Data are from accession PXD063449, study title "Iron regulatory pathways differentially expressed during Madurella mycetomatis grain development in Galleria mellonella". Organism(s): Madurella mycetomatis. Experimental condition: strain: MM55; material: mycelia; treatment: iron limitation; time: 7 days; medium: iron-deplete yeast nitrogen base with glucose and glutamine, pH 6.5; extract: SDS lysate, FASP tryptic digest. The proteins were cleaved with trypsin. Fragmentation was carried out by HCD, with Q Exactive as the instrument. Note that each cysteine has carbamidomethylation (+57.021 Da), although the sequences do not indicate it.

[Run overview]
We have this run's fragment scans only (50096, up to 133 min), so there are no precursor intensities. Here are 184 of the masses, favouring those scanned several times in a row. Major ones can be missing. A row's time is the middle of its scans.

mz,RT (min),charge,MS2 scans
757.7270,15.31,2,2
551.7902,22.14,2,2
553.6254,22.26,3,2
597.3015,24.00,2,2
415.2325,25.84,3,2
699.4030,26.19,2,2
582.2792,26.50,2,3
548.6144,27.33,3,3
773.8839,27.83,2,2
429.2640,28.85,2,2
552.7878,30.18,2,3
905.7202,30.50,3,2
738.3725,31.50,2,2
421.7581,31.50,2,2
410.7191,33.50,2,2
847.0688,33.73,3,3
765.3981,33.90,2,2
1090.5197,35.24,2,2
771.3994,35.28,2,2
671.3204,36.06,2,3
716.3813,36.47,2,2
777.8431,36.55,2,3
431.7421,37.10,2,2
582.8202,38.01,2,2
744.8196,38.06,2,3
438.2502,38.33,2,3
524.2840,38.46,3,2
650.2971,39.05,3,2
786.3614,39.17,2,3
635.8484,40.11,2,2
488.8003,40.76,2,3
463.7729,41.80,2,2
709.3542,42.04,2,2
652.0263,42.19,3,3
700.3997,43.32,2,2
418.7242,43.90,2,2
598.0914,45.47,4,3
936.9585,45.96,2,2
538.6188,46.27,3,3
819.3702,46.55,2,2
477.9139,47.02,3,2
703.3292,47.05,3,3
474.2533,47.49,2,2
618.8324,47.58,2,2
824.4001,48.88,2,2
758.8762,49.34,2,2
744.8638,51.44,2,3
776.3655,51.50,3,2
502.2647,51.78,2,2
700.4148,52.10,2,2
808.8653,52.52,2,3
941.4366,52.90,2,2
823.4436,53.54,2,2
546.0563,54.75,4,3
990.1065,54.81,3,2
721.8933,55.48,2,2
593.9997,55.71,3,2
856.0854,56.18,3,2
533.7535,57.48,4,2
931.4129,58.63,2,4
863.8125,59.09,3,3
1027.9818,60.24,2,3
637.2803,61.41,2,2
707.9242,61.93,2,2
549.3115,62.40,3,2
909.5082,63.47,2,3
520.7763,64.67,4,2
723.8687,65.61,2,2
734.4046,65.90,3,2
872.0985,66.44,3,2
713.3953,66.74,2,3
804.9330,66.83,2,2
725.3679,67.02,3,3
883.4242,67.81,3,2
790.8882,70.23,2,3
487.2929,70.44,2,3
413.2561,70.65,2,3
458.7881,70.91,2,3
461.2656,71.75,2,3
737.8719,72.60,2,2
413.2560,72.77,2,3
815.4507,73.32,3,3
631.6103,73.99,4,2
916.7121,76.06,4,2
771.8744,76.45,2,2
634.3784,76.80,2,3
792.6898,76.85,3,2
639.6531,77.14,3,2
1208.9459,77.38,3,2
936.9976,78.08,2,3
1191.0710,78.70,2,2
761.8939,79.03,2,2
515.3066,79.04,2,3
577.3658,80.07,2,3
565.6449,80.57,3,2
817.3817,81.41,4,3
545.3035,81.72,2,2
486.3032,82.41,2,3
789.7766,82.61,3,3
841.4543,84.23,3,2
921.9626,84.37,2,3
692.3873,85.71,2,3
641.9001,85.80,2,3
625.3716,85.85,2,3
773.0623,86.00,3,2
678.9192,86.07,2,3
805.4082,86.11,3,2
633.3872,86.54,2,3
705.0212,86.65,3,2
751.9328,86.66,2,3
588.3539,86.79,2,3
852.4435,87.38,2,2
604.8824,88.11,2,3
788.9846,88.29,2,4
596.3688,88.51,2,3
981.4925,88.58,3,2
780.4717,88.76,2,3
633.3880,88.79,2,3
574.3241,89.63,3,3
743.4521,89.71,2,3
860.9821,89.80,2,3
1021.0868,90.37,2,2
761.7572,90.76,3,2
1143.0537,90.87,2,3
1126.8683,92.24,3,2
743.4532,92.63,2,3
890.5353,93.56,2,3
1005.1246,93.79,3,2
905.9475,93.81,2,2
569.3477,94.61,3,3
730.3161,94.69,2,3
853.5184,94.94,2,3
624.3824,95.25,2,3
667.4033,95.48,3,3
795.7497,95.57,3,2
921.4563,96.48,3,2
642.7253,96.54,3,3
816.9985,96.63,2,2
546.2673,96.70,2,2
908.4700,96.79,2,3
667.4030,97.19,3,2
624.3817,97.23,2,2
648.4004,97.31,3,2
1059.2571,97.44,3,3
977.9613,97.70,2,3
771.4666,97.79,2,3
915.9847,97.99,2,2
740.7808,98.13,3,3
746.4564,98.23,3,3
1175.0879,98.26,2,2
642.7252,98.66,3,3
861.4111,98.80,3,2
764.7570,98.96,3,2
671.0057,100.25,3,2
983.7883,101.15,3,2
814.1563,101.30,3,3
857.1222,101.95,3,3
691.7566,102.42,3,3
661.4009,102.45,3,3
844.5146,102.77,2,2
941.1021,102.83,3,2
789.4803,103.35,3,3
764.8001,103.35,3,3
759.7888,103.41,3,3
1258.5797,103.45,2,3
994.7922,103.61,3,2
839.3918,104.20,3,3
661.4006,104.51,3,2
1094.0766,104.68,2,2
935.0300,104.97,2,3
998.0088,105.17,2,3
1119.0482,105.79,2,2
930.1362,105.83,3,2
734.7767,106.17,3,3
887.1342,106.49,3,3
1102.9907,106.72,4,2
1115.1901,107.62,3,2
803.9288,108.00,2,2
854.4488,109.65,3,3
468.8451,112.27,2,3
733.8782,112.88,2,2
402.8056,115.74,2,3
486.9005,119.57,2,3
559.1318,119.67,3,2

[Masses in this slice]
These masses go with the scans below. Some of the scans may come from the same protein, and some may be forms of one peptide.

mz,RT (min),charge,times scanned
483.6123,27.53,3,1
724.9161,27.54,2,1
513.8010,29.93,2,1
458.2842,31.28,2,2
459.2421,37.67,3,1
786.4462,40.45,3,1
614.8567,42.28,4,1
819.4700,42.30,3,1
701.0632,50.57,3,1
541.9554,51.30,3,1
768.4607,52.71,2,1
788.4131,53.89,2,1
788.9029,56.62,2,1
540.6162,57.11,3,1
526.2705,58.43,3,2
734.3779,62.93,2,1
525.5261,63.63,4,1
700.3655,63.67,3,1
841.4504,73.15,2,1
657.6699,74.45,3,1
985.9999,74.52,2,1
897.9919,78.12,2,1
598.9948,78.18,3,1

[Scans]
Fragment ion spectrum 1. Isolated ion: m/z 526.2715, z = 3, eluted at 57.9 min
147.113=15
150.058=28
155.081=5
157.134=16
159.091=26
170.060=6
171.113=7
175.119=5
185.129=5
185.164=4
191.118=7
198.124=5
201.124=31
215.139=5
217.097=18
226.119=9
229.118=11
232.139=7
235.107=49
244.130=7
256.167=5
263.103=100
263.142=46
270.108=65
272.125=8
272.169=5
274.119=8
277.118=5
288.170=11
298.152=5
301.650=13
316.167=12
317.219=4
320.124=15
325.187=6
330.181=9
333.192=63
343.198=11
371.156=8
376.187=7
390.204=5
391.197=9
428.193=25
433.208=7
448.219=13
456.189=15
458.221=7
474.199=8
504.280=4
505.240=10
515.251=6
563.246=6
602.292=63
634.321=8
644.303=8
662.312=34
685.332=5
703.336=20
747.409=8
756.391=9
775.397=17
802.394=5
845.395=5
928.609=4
Rank 1: DKVN(deam)GFLVTPGDWK - confident, 98%
From: Trehalose phosphorylase (MMYC01_207158, A0A175W0C2)
Identified fragments: 147.11 is y1 +K; 333.19 is y2 +W; 448.22 is y3 +D; 505.24 is y4 +G; 602.29 is y5 +P; 301.65 is y5++; 703.34 is y6 +T; 244.13 is b2 +DK; 343.20 is b3 +V; 458.22 is b4 +N(deam); 515.25 is b5 +G; 662.31 is b6 +F; 775.40 is b7 +L; 316.17 is y2-NH3; 685.33 is y6-H2O; 226.12 is b2-H2O; 325.19 is b3-H2O; 644.30 is b6-H2O; 634.32 is a6; 270.11 is int(PGD); 272.13 is int(VN(deam)G); 320.12 is int(N(deam)GF); 371.16 is int(TPGD); 433.21 is int(N(deam)GFL); 456.19 is int(PGDW); 159.09 is imm W

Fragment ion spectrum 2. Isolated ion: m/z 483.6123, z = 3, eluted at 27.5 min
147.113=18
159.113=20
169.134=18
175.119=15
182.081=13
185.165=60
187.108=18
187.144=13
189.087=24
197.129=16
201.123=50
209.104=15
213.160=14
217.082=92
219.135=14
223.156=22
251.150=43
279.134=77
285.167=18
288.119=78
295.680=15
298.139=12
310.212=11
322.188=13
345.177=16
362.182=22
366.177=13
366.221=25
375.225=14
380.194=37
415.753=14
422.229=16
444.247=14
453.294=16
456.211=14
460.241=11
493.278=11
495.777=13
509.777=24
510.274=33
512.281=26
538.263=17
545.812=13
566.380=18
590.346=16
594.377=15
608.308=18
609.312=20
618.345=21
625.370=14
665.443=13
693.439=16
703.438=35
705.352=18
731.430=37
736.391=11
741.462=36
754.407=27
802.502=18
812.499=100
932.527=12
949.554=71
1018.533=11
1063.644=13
Rank 1: VSEALHAGRPVIVT - fairly confident, 90%
From: Trehalose phosphorylase (MMYC01_207158, A0A175W0C2)
Identified fragments: 219.14 is y2 +VT; 741.46 is y7; 812.50 is y8 +A; 949.55 is y9 +H; 187.11 is b2 +VS; 1018.53 is b10; 509.78 is b10++; 201.12 is y2-H2O; 932.53 is y9-NH3; 298.14 is b3-H2O; 159.11 is a2; 285.17 is int(AGR); 288.12 is int(SEA); 310.21 is int(PVI); 322.19 is int(ALH); 422.23 is int(HAGR)

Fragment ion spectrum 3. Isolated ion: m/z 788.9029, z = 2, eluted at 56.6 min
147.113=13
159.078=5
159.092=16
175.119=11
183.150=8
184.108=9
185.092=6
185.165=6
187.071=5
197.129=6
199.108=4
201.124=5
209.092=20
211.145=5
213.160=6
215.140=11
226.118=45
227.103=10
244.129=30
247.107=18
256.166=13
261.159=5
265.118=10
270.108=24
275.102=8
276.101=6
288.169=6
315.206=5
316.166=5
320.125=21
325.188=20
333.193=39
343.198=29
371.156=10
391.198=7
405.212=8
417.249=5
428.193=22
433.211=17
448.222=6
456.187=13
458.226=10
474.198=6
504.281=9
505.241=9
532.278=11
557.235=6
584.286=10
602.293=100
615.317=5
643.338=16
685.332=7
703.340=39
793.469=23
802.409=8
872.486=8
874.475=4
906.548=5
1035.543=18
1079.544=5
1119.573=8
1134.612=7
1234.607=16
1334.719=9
Same neutral mass as scan 1, in a different charge state. Shared peaks include scan 1's b3, b4, y1, y2, y3, y4, y5 and y6.
Rank 1: DKVN(deam)GFLVTPGDWK - confident, 99%
From: Trehalose phosphorylase (MMYC01_207158, A0A175W0C2)
Identified fragments: 147.11 is y1 +K; 333.19 is y2 +W; 448.22 is y3 +D; 505.24 is y4 +G; 602.29 is y5 +P; 703.34 is y6 +T; 802.41 is y7 +V; 1119.57 is y10 +GFL; 1234.61 is y11 +N(deam); 244.13 is b2 +DK; 343.20 is b3 +V; 458.23 is b4 +N(deam); 874.48 is b8; 316.17 is y2-NH3; 584.29 is y5-H2O; 685.33 is y6-H2O; 226.12 is b2-H2O; 227.10 is b2-NH3; 325.19 is b3-H2O; 315.21 is a3; 185.17 is int(LV-CO); 199.11 is int(TP); 201.12 is int(VT); 213.16 is int(LV); 261.16 is int(FL); 270.11 is int(PGD); 320.13 is int(N(deam)GF); 371.16 is int(TPGD); 417.25 is int(GFLV); 433.21 is int(N(deam)GFL); 456.19 is int(PGDW); 159.09 is imm W

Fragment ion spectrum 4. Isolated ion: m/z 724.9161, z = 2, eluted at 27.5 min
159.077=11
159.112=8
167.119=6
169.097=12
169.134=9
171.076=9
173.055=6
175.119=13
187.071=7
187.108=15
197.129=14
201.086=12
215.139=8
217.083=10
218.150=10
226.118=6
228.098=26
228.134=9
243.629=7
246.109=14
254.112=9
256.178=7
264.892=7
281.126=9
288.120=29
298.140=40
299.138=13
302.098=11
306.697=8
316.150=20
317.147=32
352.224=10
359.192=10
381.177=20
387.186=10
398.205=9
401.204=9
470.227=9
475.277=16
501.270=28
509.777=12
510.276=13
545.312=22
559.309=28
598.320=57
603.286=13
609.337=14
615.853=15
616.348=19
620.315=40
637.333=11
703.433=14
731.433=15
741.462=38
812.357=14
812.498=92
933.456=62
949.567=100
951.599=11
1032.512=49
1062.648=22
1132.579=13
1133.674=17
The same neutral mass as scan 2, at another charge and at about the same time. Shared peaks include that scan's b2, b10++, y7, y8 and y9.
Rank 1: VSEALHAGRPVIVT - confident, 99%
From: Trehalose phosphorylase (MMYC01_207158, A0A175W0C2)
Identified fragments: 741.46 is y7; 812.50 is y8 +A; 949.57 is y9 +H; 475.28 is y9++; 1062.65 is y10 +L; 1133.67 is y11 +A; 187.11 is b2 +VS; 316.15 is b3 +E; 387.19 is b4 +A; 637.33 is b6 +LH; 509.78 is b10++; 559.31 is b11++ +V; 615.85 is b12++ +I; 169.10 is b2-H2O; 298.14 is b3-H2O; 501.27 is b10-NH3++; 159.11 is a2; 359.19 is a4; 609.34 is a6; 288.12 is int(SEA); 401.20 is int(SEAL); 510.28 is b10++ iso1

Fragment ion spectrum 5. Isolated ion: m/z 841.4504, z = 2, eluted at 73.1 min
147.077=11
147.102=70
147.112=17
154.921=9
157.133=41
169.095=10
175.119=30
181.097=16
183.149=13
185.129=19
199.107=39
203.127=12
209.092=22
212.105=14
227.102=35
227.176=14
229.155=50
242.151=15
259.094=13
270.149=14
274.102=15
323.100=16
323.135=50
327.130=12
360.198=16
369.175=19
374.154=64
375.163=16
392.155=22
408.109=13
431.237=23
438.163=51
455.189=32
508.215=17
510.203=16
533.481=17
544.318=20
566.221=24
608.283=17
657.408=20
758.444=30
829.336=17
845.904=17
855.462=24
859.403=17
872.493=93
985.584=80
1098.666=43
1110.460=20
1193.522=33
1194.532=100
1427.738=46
Rank 1: EPNDQLINTLLANAR - confident, 99%
From: Trehalose phosphorylase (MMYC01_207158, A0A175W0C2)
Identified fragments: 175.12 is y1 +R; 360.20 is y3 +NA; 431.24 is y4 +A; 544.32 is y5 +L; 657.41 is y6 +L; 758.44 is y7 +T; 872.49 is y8 +N; 985.58 is y9 +I; 1098.67 is y10 +L; 227.10 is b2 +EP; 855.46 is y8-NH3; 209.09 is b2-H2O; 323.14 is b3-H2O; 438.16 is b4-H2O; 566.22 is b5-H2O; 199.11 is a2; 157.13 is int(LA-CO); 185.13 is int(LA); 212.11 is int(PN); 227.18 is int(LI); 242.15 is int(QL); 327.13 is int(PND); 455.19 is int(PNDQ)

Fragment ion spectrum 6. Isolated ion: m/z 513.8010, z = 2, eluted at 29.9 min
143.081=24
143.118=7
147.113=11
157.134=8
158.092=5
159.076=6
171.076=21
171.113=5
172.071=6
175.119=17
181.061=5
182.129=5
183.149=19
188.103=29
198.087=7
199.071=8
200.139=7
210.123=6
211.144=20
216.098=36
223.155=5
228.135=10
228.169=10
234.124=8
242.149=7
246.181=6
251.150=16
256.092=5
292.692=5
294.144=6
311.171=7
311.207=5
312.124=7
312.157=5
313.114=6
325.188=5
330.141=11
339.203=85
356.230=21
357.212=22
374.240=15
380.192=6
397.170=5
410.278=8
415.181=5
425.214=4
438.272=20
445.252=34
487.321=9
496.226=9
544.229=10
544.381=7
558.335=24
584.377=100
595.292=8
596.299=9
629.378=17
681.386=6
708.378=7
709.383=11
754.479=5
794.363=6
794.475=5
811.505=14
Rank 1: NTGGIPLQVK - confident, 99%
From: Trehalose phosphorylase (MMYC01_207158, A0A175W0C2)
Identified fragments: 147.11 is y1 +K; 246.18 is y2 +V; 374.24 is y3 +Q; 487.32 is y4 +L; 584.38 is y5 +P; 292.69 is y5++; 754.48 is y7 +GI; 811.51 is y8 +G; 216.10 is b2 +NT; 330.14 is b4 +GG; 228.17 is y2-H2O; 356.23 is y3-H2O; 357.21 is y3-NH3; 794.48 is y8-NH3; 198.09 is b2-H2O; 199.07 is b2-NH3; 256.09 is b3-NH3; 313.11 is b4-NH3; 425.21 is b5-H2O; 188.10 is a2; 228.14 is int(GGI); 325.19 is int(GGIP); 339.20 is int(PLQ); 438.27 is int(PLQV)

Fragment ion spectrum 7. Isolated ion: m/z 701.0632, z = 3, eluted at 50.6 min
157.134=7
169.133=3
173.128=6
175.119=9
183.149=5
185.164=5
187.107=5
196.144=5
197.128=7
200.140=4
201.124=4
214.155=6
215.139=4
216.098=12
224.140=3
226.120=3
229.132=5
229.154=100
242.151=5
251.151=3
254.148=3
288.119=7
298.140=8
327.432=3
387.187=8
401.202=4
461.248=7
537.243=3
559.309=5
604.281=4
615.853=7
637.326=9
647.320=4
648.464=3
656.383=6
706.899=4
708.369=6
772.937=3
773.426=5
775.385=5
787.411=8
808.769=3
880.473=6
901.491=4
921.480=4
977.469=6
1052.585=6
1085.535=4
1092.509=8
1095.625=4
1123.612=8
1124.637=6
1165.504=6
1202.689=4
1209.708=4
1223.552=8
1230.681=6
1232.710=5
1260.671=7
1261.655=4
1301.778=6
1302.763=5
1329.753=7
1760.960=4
Relative to scan 4, the neutral mass is about 652.35 Da heavier. The peaks in common include scan 4's b2, b4, b6, b11++ and b12++.
Rank 1: VSEALHAGRPVIVTNTGGIPL - confident, 99%
From: Trehalose phosphorylase (MMYC01_207158, A0A175W0C2)
Identified fragments: 229.15 is y2 +PL; 187.11 is b2 +VS; 387.19 is b4 +EA; 637.33 is b6 +LH; 708.37 is b7 +A; 921.48 is b9 +GR; 461.25 is b9++; 559.31 is b11++ +PV; 1230.68 is b12 +I; 615.85 is b12++; 1329.75 is b13 +V; 772.94 is b15++ +TN; 880.47 is b18++ +TGG; 298.14 is b3-H2O; 656.38 is b13-H2O++; 706.90 is b14-H2O++; 169.13 is int(PV-CO); 173.13 is int(VT-CO); 197.13 is int(PV); 201.12 is int(VT); 216.10 is int(TN); 251.15 is int(LH); 288.12 is int(SEA); 401.20 is int(SEAL)

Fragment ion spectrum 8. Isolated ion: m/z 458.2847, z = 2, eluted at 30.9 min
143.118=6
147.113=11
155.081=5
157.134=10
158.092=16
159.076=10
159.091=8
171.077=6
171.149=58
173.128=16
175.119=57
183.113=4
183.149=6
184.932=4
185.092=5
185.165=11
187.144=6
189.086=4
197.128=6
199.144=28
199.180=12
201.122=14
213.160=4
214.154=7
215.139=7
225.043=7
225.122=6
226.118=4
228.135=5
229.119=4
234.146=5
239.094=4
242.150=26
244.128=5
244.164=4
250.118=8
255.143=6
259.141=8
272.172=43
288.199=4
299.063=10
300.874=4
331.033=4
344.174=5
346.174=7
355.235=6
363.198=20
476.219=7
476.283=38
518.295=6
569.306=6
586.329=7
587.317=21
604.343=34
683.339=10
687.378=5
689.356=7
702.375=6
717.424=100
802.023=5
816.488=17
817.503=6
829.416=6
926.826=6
Rank 1: VVLQLSTR - confident, 99%
From: Trehalose phosphorylase (MMYC01_207158, A0A175W0C2)
Identified fragments: 175.12 is y1 +R; 363.20 is y3 +ST; 476.28 is y4 +L; 604.34 is y5 +Q; 717.42 is y6 +L; 816.49 is y7 +V; 199.14 is b2 +VV; 158.09 is y1-NH3; 259.14 is y2-NH3; 346.17 is y3-NH3; 586.33 is y5-H2O; 587.32 is y5-NH3; 171.15 is a2; 171.08 is int(ST-H2O); 173.13 is int(LS-CO); 183.11 is int(LS-H2O); 185.17 is int(VL-CO); 189.09 is int(ST); 201.12 is int(LS); 213.16 is int(VL); 214.15 is int(LQ-CO); 242.15 is int(LQ); 355.24 is int(LQL)

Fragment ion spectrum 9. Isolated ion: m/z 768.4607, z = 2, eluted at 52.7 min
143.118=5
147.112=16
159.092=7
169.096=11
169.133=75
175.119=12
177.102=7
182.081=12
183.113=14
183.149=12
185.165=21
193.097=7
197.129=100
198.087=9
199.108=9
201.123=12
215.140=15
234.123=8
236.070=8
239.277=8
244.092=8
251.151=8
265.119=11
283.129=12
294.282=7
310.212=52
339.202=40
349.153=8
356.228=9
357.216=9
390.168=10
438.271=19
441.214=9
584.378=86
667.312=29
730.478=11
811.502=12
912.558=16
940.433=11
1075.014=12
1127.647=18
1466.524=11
Relative to scan 6, this peptide measures about 509.32 Da heavier. Shared peaks include that scan's y1, y5 and y8.
Rank 1: PVIVTNTGGIPLQVK - confident, 99%
From: Trehalose phosphorylase (MMYC01_207158, A0A175W0C2)
Identified fragments: 147.11 is y1 +K; 584.38 is y5; 811.50 is y8 +GGI; 912.56 is y9 +T; 1127.65 is y11 +TN; 197.13 is b2 +PV; 310.21 is b3 +I; 356.23 is y3-H2O; 357.22 is y3-NH3; 169.13 is a2; 183.11 is int(VT-H2O); 201.12 is int(VT); 339.20 is int(PLQ); 438.27 is int(PLQV)

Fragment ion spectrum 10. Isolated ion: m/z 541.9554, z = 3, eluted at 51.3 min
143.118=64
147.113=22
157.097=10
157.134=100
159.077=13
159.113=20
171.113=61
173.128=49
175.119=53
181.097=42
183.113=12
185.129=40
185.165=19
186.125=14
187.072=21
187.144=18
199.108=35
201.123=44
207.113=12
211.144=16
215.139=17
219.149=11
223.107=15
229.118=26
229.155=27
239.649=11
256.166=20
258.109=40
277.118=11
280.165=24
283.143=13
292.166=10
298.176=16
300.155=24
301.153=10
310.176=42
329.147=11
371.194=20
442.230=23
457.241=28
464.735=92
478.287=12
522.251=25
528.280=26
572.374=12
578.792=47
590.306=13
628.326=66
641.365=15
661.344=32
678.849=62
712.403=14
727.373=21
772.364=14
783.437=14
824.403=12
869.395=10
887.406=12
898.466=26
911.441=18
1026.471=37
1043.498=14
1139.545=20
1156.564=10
Rank 1: GIPTVIDSYAEFRR - confident, 99%
From: Trehalose phosphorylase (MMYC01_207158, A0A175W0C2)
Identified fragments: 175.12 is y1 +R; 478.29 is y3 +FR; 239.65 is y3++; 464.74 is y7++; 1043.50 is y8 +D; 522.25 is y8++; 1156.56 is y9 +I; 578.79 is y9++; 628.33 is y10++ +V; 678.85 is y11++ +T; 727.37 is y12++ +P; 171.11 is b2 +GI; 783.44 is b8; 590.31 is y4-NH3; 661.34 is y5-NH3; 824.40 is y6-NH3; 911.44 is y7-NH3; 1026.47 is y8-NH3; 1139.55 is y9-NH3; 143.12 is a2; 173.13 is int(TV-CO); 181.10 is int(PT-H2O); 183.11 is int(TV-H2O); 199.11 is int(PT); 201.12 is int(TV); 211.14 is int(IP); 229.12 is int(ID); 277.12 is int(EF); 280.17 is int(PTV-H2O); 298.18 is int(PTV)

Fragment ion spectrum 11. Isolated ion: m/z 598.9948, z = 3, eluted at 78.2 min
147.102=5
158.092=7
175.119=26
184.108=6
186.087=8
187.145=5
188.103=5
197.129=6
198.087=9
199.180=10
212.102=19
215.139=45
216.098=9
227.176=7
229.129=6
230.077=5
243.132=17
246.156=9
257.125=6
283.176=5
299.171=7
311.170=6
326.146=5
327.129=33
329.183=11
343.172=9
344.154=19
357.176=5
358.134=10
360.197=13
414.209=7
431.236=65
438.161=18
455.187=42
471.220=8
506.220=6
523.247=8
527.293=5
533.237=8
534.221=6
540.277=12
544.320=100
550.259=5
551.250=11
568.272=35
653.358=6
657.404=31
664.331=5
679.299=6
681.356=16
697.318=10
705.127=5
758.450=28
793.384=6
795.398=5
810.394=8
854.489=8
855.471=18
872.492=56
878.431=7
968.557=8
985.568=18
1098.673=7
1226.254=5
Relative to scan 5, the neutral mass is about 113.08 Da heavier. The peaks in common include that scan's y3, y4, y5, y6, y7, y8, y9 and y10.
Rank 1: LEPNDQLINTLLANAR - confident, 99%
From: Trehalose phosphorylase (MMYC01_207158, A0A175W0C2)
Identified fragments: 175.12 is y1 +R; 246.16 is y2 +A; 360.20 is y3 +N; 431.24 is y4 +A; 544.32 is y5 +L; 657.40 is y6 +L; 758.45 is y7 +T; 872.49 is y8 +N; 985.57 is y9 +I; 1098.67 is y10 +L; 243.13 is b2 +LE; 697.32 is b6; 810.39 is b7 +L; 158.09 is y1-NH3; 229.13 is y2-NH3; 343.17 is y3-NH3; 414.21 is y4-NH3; 527.29 is y5-NH3; 854.49 is y8-H2O; 855.47 is y8-NH3; 968.56 is y9-NH3; 551.25 is b5-H2O; 679.30 is b6-H2O; 793.38 is b7-NH3; 215.14 is a2; 184.11 is int(PN-CO); 186.09 is int(AN); 188.10 is int(NT-CO); 198.09 is int(NT-H2O); 199.18 is int(LI-CO); 212.10 is int(PN); 216.10 is int(NT); 227.18 is int(LI); 230.08 is int(ND); 257.13 is int(ANA); 299.17 is int(LAN); 311.17 is int(INT-H2O); 327.13 is int(PND); 329.18 is int(INT); 357.18 is int(DQL); 358.13 is int(NDQ); 455.19 is int(PNDQ); 471.22 is int(NDQL); 568.27 is int(PNDQL); 681.36 is int(PNDQLI)

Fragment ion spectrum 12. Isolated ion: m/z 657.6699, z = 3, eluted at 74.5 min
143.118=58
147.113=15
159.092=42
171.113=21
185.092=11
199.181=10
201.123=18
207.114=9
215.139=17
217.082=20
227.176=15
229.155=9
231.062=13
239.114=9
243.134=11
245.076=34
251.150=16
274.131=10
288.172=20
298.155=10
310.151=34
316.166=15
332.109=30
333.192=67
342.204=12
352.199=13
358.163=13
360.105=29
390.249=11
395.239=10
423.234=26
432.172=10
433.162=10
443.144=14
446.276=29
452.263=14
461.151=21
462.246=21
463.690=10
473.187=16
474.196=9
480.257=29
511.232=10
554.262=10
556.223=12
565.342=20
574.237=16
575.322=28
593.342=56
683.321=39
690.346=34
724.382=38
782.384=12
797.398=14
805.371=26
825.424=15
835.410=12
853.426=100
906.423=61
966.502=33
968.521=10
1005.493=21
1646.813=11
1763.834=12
Rank 1: AVATHLMELVTDDELWK - confident, 99%
From: Trehalose phosphorylase (MMYC01_207158, A0A175W0C2)
Identified fragments: 147.11 is y1 +K; 333.19 is y2 +W; 446.28 is y3 +L; 575.32 is y4 +E; 690.35 is y5 +D; 805.37 is y6 +D; 906.42 is y7 +T; 1005.49 is y8 +V; 171.11 is b2 +AV; 480.26 is b5 +ATH; 593.34 is b6 +L; 724.38 is b7 +M; 853.43 is b8 +E; 966.50 is b9 +L; 316.17 is y2-NH3; 462.25 is b5-H2O; 288.17 is b6-H2O++; 835.41 is b8-H2O; 143.12 is a2; 452.26 is a5; 565.34 is a6; 825.42 is a8; 201.12 is int(VT); 215.14 is int(EL-CO); 217.08 is int(TD); 231.06 is int(DD); 239.11 is int(TH); 243.13 is int(EL); 245.08 is int(DE); 251.15 is int(HL); 310.15 is int(ATH); 332.11 is int(TDD); 342.20 is int(ELV); 352.20 is int(THL); 358.16 is int(DEL); 360.11 is int(DDE); 423.23 is int(ATHL); 461.15 is int(TDDE); 473.19 is int(DDEL); 511.23 is int(HLME); 159.09 is imm W

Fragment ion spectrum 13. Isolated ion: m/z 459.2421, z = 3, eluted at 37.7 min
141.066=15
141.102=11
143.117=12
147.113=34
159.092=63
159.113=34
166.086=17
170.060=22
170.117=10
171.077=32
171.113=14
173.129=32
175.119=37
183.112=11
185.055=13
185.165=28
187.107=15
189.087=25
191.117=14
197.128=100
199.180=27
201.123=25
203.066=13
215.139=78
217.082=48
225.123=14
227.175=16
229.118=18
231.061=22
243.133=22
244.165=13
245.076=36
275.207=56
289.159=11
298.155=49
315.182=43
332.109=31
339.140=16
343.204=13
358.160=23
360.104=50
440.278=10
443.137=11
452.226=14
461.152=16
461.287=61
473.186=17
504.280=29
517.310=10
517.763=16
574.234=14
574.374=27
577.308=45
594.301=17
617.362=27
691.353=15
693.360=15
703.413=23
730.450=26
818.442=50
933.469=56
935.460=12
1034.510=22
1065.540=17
Rank 1: ELVTDDELWKK - confident, 99%
From: Trehalose phosphorylase (MMYC01_207158, A0A175W0C2)
Identified fragments: 147.11 is y1 +K; 275.21 is y2 +K; 461.29 is y3 +W; 574.37 is y4 +L; 703.41 is y5 +E; 818.44 is y6 +D; 933.47 is y7 +D; 1034.51 is y8 +T; 517.76 is y8++; 243.13 is b2 +EL; 343.20 is y5-H2O++; 225.12 is b2-H2O; 215.14 is a2; 332.11 is int(TDD); 358.16 is int(DEL); 360.10 is int(DDE); 461.15 is int(TDDE); 473.19 is int(DDEL); 159.09 is imm W

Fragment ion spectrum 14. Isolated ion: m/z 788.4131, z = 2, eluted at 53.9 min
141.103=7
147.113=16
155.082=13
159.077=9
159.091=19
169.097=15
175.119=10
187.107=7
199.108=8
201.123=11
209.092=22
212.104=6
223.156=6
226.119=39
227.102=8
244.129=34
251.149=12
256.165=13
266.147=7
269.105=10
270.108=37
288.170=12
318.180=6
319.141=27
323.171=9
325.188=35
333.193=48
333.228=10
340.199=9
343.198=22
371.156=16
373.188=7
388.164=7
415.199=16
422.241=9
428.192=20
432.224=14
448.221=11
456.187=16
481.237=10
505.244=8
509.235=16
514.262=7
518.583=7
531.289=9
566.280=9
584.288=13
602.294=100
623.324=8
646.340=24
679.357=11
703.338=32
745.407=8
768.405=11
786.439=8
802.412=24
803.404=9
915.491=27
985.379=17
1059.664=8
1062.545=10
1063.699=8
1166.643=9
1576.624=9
Relative to scan 3, the neutral mass is about 0.98 Da lighter. The peaks in common include that scan's b3, y1, y2, y3, y4, y5, y6 and y7.
Rank 1: DKVNGFLVTPGDWK - confident, 99%
From: Trehalose phosphorylase (MMYC01_207158, A0A175W0C2)
Identified fragments: 147.11 is y1 +K; 333.19 is y2 +W; 448.22 is y3 +D; 505.24 is y4 +G; 602.29 is y5 +P; 703.34 is y6 +T; 802.41 is y7 +V; 915.49 is y8 +L; 1062.55 is y9 +F; 244.13 is b2 +DK; 343.20 is b3 +V; 514.26 is b5 +NG; 584.29 is y5-H2O; 226.12 is b2-H2O; 227.10 is b2-NH3; 325.19 is b3-H2O; 155.08 is int(PG); 199.11 is int(TP); 201.12 is int(VT); 270.11 is int(PGD); 318.18 is int(GFL); 319.14 is int(NGF); 371.16 is int(TPGD); 432.22 is int(NGFL); 456.19 is int(PGDW); 159.09 is imm W

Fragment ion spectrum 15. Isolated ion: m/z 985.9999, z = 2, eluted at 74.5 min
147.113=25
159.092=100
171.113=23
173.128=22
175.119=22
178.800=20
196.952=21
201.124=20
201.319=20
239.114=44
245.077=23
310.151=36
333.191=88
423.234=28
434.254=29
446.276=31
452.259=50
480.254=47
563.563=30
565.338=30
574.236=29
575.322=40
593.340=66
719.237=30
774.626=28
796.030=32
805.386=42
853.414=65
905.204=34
The same neutral mass as scan 12, at another charge and at about the same time. Shared peaks include that scan's b2, b5, b6, b8, y1, y2, y3 and y4.
Rank 1: AVATHLMELVTDDELWK - confident, 99%
From: Trehalose phosphorylase (MMYC01_207158, A0A175W0C2)
Identified fragments: 147.11 is y1 +K; 333.19 is y2 +W; 446.28 is y3 +L; 575.32 is y4 +E; 171.11 is b2 +AV; 480.25 is b5 +ATH; 593.34 is b6 +L; 853.41 is b8 +ME; 452.26 is a5; 173.13 is int(VT-CO); 201.12 is int(VT); 239.11 is int(TH); 245.08 is int(DE); 310.15 is int(ATH); 423.23 is int(ATHL); 159.09 is imm W

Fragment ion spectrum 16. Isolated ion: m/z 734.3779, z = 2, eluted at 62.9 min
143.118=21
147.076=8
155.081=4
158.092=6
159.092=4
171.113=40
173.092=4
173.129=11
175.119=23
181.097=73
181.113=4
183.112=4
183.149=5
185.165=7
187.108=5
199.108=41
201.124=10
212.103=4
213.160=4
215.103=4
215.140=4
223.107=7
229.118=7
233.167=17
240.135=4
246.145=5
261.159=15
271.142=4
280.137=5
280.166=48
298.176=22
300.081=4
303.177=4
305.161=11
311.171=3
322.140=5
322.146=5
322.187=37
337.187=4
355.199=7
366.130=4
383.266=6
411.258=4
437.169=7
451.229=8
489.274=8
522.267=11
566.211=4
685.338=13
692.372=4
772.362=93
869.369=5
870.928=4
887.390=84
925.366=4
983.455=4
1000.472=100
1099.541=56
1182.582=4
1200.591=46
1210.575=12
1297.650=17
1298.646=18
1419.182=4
Compared with scan 10, the neutral mass is about 156.10 Da lighter. Shared peaks include that scan's b2 and y1. Shifted by that mass: scan 10's y3 to 322.19 (y2 here), y8 to 887.39 (y7 here), y9 to 1000.47 (y8 here).
Rank 1: GIPTVIDSYAEFR - confident, 99%
From: Trehalose phosphorylase (MMYC01_207158, A0A175W0C2)
Identified fragments: 175.12 is y1 +R; 322.19 is y2 +F; 451.23 is y3 +E; 522.27 is y4 +A; 772.36 is y6 +SY; 887.39 is y7 +D; 1000.47 is y8 +I; 1099.54 is y9 +V; 1200.59 is y10 +T; 1297.65 is y11 +P; 171.11 is b2 +GI; 158.09 is y1-NH3; 305.16 is y2-NH3; 983.46 is y8-NH3; 1182.58 is y10-H2O; 143.12 is a2; 173.13 is int(TV-CO); 181.10 is int(PT-H2O); 183.11 is int(TV-H2O); 185.17 is int(VI-CO); 199.11 is int(PT); 201.12 is int(TV); 213.16 is int(VI); 229.12 is int(ID); 280.17 is int(PTV-H2O); 298.18 is int(PTV); 322.14 is int(SYA); 366.13 is int(DSY); 411.26 is int(IPTV); 437.17 is int(DSYA); 1298.65 is y11 iso1

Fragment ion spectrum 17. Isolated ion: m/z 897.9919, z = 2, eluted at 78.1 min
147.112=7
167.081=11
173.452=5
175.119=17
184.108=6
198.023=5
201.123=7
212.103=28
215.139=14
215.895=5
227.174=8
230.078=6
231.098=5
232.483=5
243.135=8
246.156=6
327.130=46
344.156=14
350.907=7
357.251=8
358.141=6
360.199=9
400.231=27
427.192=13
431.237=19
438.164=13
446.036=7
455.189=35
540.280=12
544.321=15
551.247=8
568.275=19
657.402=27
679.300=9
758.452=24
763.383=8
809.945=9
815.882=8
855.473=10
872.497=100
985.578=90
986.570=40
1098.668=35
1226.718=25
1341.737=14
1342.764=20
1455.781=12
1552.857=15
The same neutral mass as scan 11, at another charge and at about the same time. Shared peaks include that scan's y3, y4, y5, y6, y7, y8, y9 and y10.
Rank 1: LEPNDQLINTLLANAR - confident, 99%
From: Trehalose phosphorylase (MMYC01_207158, A0A175W0C2)
Identified fragments: 175.12 is y1 +R; 246.16 is y2 +A; 360.20 is y3 +N; 431.24 is y4 +A; 544.32 is y5 +L; 657.40 is y6 +L; 758.45 is y7 +T; 872.50 is y8 +N; 985.58 is y9 +I; 1098.67 is y10 +L; 1226.72 is y11 +Q; 1341.74 is y12 +D; 1455.78 is y13 +N; 1552.86 is y14 +P; 243.14 is b2 +LE; 855.47 is y8-NH3; 551.25 is b5-H2O; 679.30 is b6-H2O; 215.14 is a2; 184.11 is int(PN-CO); 212.10 is int(PN); 227.17 is int(LI); 230.08 is int(ND); 327.13 is int(PND); 455.19 is int(PNDQ); 568.28 is int(PNDQL)

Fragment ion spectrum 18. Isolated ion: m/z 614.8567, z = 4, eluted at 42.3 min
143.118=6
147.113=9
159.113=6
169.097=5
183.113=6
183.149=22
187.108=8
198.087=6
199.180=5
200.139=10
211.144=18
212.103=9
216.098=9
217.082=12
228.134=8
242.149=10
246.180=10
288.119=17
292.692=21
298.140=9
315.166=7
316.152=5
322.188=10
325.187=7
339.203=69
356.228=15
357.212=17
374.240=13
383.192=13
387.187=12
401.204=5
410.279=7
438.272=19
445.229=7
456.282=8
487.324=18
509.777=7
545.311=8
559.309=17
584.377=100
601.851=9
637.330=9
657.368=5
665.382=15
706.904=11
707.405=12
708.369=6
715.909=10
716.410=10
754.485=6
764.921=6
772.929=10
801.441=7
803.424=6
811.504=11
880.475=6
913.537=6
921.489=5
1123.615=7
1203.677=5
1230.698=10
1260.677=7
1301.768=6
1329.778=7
Against scan 7, the neutral mass is about 355.23 Da heavier. Recurring here: scan 7's b4, b6, b7, b9, b11++, b12, b15++ and b18++. Shifted by that mass: scan 7's y2 to 584.38 (y5 here).
Rank 1: VSEALHAGRPVIVTNTGGIPLQVK - confident, 99%
From: Trehalose phosphorylase (MMYC01_207158, A0A175W0C2)
Identified fragments: 147.11 is y1 +K; 246.18 is y2 +V; 374.24 is y3 +Q; 487.32 is y4 +L; 584.38 is y5 +P; 292.69 is y5++; 754.49 is y7 +GI; 811.50 is y8 +G; 187.11 is b2 +VS; 316.15 is b3 +E; 387.19 is b4 +A; 637.33 is b6 +LH; 708.37 is b7 +A; 921.49 is b9 +GR; 509.78 is b10++ +P; 559.31 is b11++ +V; 1230.70 is b12 +I; 665.38 is b13++ +V; 715.91 is b14++ +T; 772.93 is b15++ +N; 880.48 is b18++ +TGG; 657.37 is b20+++ +IP; 356.23 is y3-H2O; 357.21 is y3-NH3; 169.10 is b2-H2O; 298.14 is b3-H2O; 706.90 is b14-H2O++; 159.11 is a2; 183.15 is int(IP-CO); 198.09 is int(TN-H2O); 200.14 is int(QV-CO); 211.14 is int(IP); 216.10 is int(TN); 217.08 is int(SE); 228.13 is int(QV); 242.15 is int(LQ); 288.12 is int(SEA); 315.17 is int(VTN); 322.19 is int(ALH); 325.19 is int(GGIP); 339.20 is int(PLQ); 401.20 is int(SEAL); 438.27 is int(PLQV); 707.41 is b14-H2O++ iso1; 716.41 is b14++ iso1

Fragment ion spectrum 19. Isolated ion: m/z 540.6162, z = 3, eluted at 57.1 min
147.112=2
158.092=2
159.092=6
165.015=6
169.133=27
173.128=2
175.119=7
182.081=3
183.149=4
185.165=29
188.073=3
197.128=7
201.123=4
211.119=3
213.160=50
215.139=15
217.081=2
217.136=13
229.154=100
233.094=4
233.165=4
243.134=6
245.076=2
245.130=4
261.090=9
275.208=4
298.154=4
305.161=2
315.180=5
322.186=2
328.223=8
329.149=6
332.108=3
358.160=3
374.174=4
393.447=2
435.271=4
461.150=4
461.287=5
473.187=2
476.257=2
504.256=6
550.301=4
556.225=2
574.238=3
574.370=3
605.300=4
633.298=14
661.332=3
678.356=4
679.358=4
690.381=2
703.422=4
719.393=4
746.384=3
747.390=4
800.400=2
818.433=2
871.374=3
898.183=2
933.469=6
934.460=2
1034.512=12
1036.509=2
Relative to scan 13, the neutral mass is about 244.12 Da heavier. Shared peaks include scan 13's y1, y2, y3, y4, y5, y6, y7 and y8.
Rank 1: LMELVTDDELWKK - fairly confident, 90%
From: Trehalose phosphorylase (MMYC01_207158, A0A175W0C2)
Identified fragments: 147.11 is y1 +K; 275.21 is y2 +K; 461.29 is y3 +W; 574.37 is y4 +L; 703.42 is y5 +E; 818.43 is y6 +D; 933.47 is y7 +D; 1034.51 is y8 +T; 245.13 is b2 +LM; 374.17 is b3 +E; 679.36 is y11-H2O++; 217.14 is a2; 159.09 is imm W

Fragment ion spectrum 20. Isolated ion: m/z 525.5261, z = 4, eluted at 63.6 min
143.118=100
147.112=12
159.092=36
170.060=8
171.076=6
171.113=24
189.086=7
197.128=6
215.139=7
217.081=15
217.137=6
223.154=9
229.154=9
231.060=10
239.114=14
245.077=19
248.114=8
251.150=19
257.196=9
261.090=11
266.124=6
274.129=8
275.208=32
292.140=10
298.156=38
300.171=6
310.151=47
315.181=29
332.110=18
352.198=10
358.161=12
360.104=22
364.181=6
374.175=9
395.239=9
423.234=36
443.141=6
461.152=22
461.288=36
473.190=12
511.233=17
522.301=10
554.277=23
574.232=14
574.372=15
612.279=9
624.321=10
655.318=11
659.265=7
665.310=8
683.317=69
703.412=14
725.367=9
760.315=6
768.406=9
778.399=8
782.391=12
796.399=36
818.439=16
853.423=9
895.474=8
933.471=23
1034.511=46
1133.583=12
Relative to scan 12, this peptide measures about 128.09 Da heavier. Shared peaks include that scan's b2, b8 and y1. Shifted by that mass: that scan's y2 to 461.29 (y3 here), y3 to 574.37 (y4 here), y4 to 703.41 (y5 here), y5 to 818.44 (y6 here), y6 to 933.47 (y7 here).
Rank 1: AVATHLMELVTDDELWKK - confident, 99%
From: Trehalose phosphorylase (MMYC01_207158, A0A175W0C2)
Identified fragments: 147.11 is y1 +K; 275.21 is y2 +K; 461.29 is y3 +W; 574.37 is y4 +L; 703.41 is y5 +E; 818.44 is y6 +D; 933.47 is y7 +D; 1034.51 is y8 +T; 1133.58 is y9 +V; 171.11 is b2 +AV; 853.42 is b8; 257.20 is y2-H2O; 143.12 is a2; 292.14 is int(ATH-H2O); 310.15 is int(ATH); 332.11 is int(TDD); 352.20 is int(THL); 358.16 is int(DEL); 360.10 is int(DDE); 374.18 is int(LME); 423.23 is int(ATHL); 461.15 is int(TDDE); 473.19 is int(DDEL); 511.23 is int(HLME); 159.09 is imm W

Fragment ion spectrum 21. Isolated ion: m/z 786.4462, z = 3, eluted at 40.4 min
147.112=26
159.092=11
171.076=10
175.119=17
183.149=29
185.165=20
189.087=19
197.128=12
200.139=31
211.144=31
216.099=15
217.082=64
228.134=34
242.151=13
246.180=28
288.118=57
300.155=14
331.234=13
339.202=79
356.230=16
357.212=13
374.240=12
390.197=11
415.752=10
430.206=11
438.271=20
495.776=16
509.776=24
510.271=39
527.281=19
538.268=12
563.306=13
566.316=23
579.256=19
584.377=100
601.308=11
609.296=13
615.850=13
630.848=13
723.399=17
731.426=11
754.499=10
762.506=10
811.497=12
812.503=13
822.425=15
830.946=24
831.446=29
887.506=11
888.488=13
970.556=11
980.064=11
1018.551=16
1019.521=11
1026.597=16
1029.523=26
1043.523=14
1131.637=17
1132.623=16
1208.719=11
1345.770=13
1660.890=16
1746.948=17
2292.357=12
Compared with scan 18, the neutral mass is about 99.08 Da lighter. The peaks in common include that scan's y1, y2, y3, y5 and y8. Moved by the same mass, divided by the ion's charge: that scan's b7 to 609.30 (b6 here), b9 to 822.43 (b8 here), b11++ to 509.78 (b10++ here), b12 to 1131.64 (b11 here), b13++ to 615.85 (b12++ here).
Rank 1: SEALHAGRPVIVTNTGGIPLQVK - confident, 99%
From: Trehalose phosphorylase (MMYC01_207158, A0A175W0C2)
Identified fragments: 147.11 is y1 +K; 246.18 is y2 +V; 374.24 is y3 +Q; 584.38 is y5 +PL; 811.50 is y8 +GGI; 1026.60 is y10 +NT; 217.08 is b2 +SE; 288.12 is b3 +A; 538.27 is b5 +LH; 609.30 is b6 +A; 822.43 is b8 +GR; 1018.55 is b10 +PV; 509.78 is b10++; 1131.64 is b11 +I; 566.32 is b11++; 615.85 is b12++ +V; 723.40 is b14++ +TN; 1660.89 is b17 +TGG; 830.95 is b17++; 356.23 is y3-H2O; 357.21 is y3-NH3; 1208.72 is y12-H2O; 970.56 is y19-NH3++; 189.09 is a2; 510.27 is a5; 183.15 is int(IP-CO); 197.13 is int(PV); 200.14 is int(QV-CO); 211.14 is int(IP); 216.10 is int(TN); 228.13 is int(QV); 242.15 is int(LQ); 339.20 is int(PLQ); 438.27 is int(PLQV); 812.50 is y8 iso1; 831.45 is b17++ iso1

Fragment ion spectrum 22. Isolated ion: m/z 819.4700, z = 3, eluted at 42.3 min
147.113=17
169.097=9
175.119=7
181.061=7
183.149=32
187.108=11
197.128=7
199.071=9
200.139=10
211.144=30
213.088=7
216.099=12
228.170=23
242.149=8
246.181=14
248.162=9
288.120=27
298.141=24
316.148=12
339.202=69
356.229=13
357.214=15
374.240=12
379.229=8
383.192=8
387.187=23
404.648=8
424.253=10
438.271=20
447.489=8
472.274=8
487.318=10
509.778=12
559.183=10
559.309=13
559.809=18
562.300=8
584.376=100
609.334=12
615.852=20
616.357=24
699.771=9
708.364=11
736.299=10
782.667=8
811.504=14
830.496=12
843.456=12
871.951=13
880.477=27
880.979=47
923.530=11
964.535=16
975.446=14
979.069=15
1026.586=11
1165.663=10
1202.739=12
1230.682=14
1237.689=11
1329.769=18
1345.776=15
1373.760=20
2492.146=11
The same neutral mass as scan 18, in a different charge state and at about the same time. The peaks in common include scan 18's b12, b18++, y1, y2, y3, y4, y5 and y8.
Rank 1: VSEALHAGRPVIVTNTGGIPLQVK - confident, 99%
From: Trehalose phosphorylase (MMYC01_207158, A0A175W0C2)
Identified fragments: 147.11 is y1 +K; 246.18 is y2 +V; 374.24 is y3 +Q; 487.32 is y4 +L; 584.38 is y5 +P; 811.50 is y8 +GGI; 1026.59 is y10 +NT; 979.07 is y19++; 187.11 is b2 +VS; 316.15 is b3 +E; 387.19 is b4 +A; 708.36 is b7 +LHA; 509.78 is b10++ +GRP; 559.31 is b11++ +V; 1230.68 is b12 +I; 615.85 is b12++; 1329.77 is b13 +V; 880.48 is b18++; 228.17 is y2-H2O; 356.23 is y3-H2O; 357.21 is y3-NH3; 169.10 is b2-H2O; 298.14 is b3-H2O; 843.46 is b17-NH3++; 183.15 is int(IP-CO); 197.13 is int(PV); 211.14 is int(IP); 216.10 is int(TN); 242.15 is int(LQ); 288.12 is int(SEA); 339.20 is int(PLQ); 438.27 is int(PLQV); 559.81 is b11++ iso1; 616.36 is b12++ iso1; 880.98 is b18++ iso1

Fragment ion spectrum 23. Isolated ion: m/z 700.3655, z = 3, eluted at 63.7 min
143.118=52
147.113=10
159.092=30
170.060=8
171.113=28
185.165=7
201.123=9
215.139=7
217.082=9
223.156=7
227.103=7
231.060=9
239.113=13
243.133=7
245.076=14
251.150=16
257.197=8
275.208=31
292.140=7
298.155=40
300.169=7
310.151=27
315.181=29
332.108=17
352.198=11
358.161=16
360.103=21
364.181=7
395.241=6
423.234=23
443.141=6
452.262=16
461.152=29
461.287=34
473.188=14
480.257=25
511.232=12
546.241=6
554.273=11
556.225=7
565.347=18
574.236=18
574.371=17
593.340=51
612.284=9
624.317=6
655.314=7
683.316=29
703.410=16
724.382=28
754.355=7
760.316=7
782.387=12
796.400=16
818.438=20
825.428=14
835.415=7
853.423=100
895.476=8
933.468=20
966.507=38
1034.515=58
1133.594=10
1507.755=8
Same neutral mass as scan 20, at another charge and at about the same time. The peaks in common include scan 20's y2, y3, y4, y5, y6, y7, y8 and y9.
Rank 1: AVATHLMELVTDDELWKK - confident, 99%
From: Trehalose phosphorylase (MMYC01_207158, A0A175W0C2)
Identified fragments: 147.11 is y1 +K; 275.21 is y2 +K; 461.29 is y3 +W; 574.37 is y4 +L; 703.41 is y5 +E; 818.44 is y6 +D; 933.47 is y7 +D; 1034.52 is y8 +T; 1133.59 is y9 +V; 171.11 is b2 +AV; 480.26 is b5 +ATH; 593.34 is b6 +L; 724.38 is b7 +M; 853.42 is b8 +E; 966.51 is b9 +L; 257.20 is y2-H2O; 835.42 is b8-H2O; 754.36 is b14-H2O++; 143.12 is a2; 452.26 is a5; 565.35 is a6; 825.43 is a8; 201.12 is int(VT); 215.14 is int(EL-CO); 217.08 is int(TD); 223.16 is int(HL-CO); 231.06 is int(DD); 239.11 is int(TH); 243.13 is int(EL); 245.08 is int(DE); 251.15 is int(HL); 292.14 is int(ATH-H2O); 300.17 is int(LW); 310.15 is int(ATH); 315.18 is int(WK); 332.11 is int(TDD); 352.20 is int(THL); 358.16 is int(DEL); 360.10 is int(DDE); 423.23 is int(ATHL); 461.15 is int(TDDE); 473.19 is int(DDEL); 511.23 is int(HLME); 159.09 is imm W

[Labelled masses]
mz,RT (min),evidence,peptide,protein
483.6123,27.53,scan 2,VSEALHAGRPVIVT,Trehalose phosphorylase (A0A175W0C2)
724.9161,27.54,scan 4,VSEALHAGRPVIVT,Trehalose phosphorylase (A0A175W0C2)
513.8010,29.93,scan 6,NTGGIPLQVK,Trehalose phosphorylase (A0A175W0C2)
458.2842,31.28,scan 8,VVLQLSTR,Trehalose phosphorylase (A0A175W0C2)
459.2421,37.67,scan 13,ELVTDDELWKK,Trehalose phosphorylase (A0A175W0C2)
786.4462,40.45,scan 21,SEALHAGRPVIVTNTGGIPLQVK,Trehalose phosphorylase (A0A175W0C2)
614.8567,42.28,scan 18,VSEALHAGRPVIVTNTGGIPLQVK,Trehalose phosphorylase (A0A175W0C2)
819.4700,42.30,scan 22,VSEALHAGRPVIVTNTGGIPLQVK,Trehalose phosphorylase (A0A175W0C2)
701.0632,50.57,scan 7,VSEALHAGRPVIVTNTGGIPL,Trehalose phosphorylase (A0A175W0C2)
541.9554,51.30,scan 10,GIPTVIDSYAEFRR,Trehalose phosphorylase (A0A175W0C2)
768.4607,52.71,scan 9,PVIVTNTGGIPLQVK,Trehalose phosphorylase (A0A175W0C2)
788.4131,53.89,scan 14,DKVNGFLVTPGDWK,Trehalose phosphorylase (A0A175W0C2)
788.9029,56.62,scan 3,DKVN(deam)GFLVTPGDWK,Trehalose phosphorylase (A0A175W0C2)
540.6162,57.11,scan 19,LMELVTDDELWKK,Trehalose phosphorylase (A0A175W0C2)
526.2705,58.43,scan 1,DKVN(deam)GFLVTPGDWK,Trehalose phosphorylase (A0A175W0C2)
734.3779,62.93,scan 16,GIPTVIDSYAEFR,Trehalose phosphorylase (A0A175W0C2)
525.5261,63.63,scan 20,AVATHLMELVTDDELWKK,Trehalose phosphorylase (A0A175W0C2)
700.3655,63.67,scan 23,AVATHLMELVTDDELWKK,Trehalose phosphorylase (A0A175W0C2)
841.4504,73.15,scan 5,EPNDQLINTLLANAR,Trehalose phosphorylase (A0A175W0C2)
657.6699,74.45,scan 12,AVATHLMELVTDDELWK,Trehalose phosphorylase (A0A175W0C2)
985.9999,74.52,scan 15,AVATHLMELVTDDELWK,Trehalose phosphorylase (A0A175W0C2)
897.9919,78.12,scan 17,LEPNDQLINTLLANAR,Trehalose phosphorylase (A0A175W0C2)
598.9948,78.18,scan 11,LEPNDQLINTLLANAR,Trehalose phosphorylase (A0A175W0C2)

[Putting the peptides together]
- Scans 1, 2, 3, 4, 5, 6, 7, 8, 9, 10, 11, 12, 13, 14, 15, 16, 17, 18, 19, 20, 21, 22 and 23: 16 peptides of Trehalose phosphorylase (MMYC01_207158, A0A175W0C2). These scans cover residues 612-625, 678-701 and 708-763 of its 849 residues.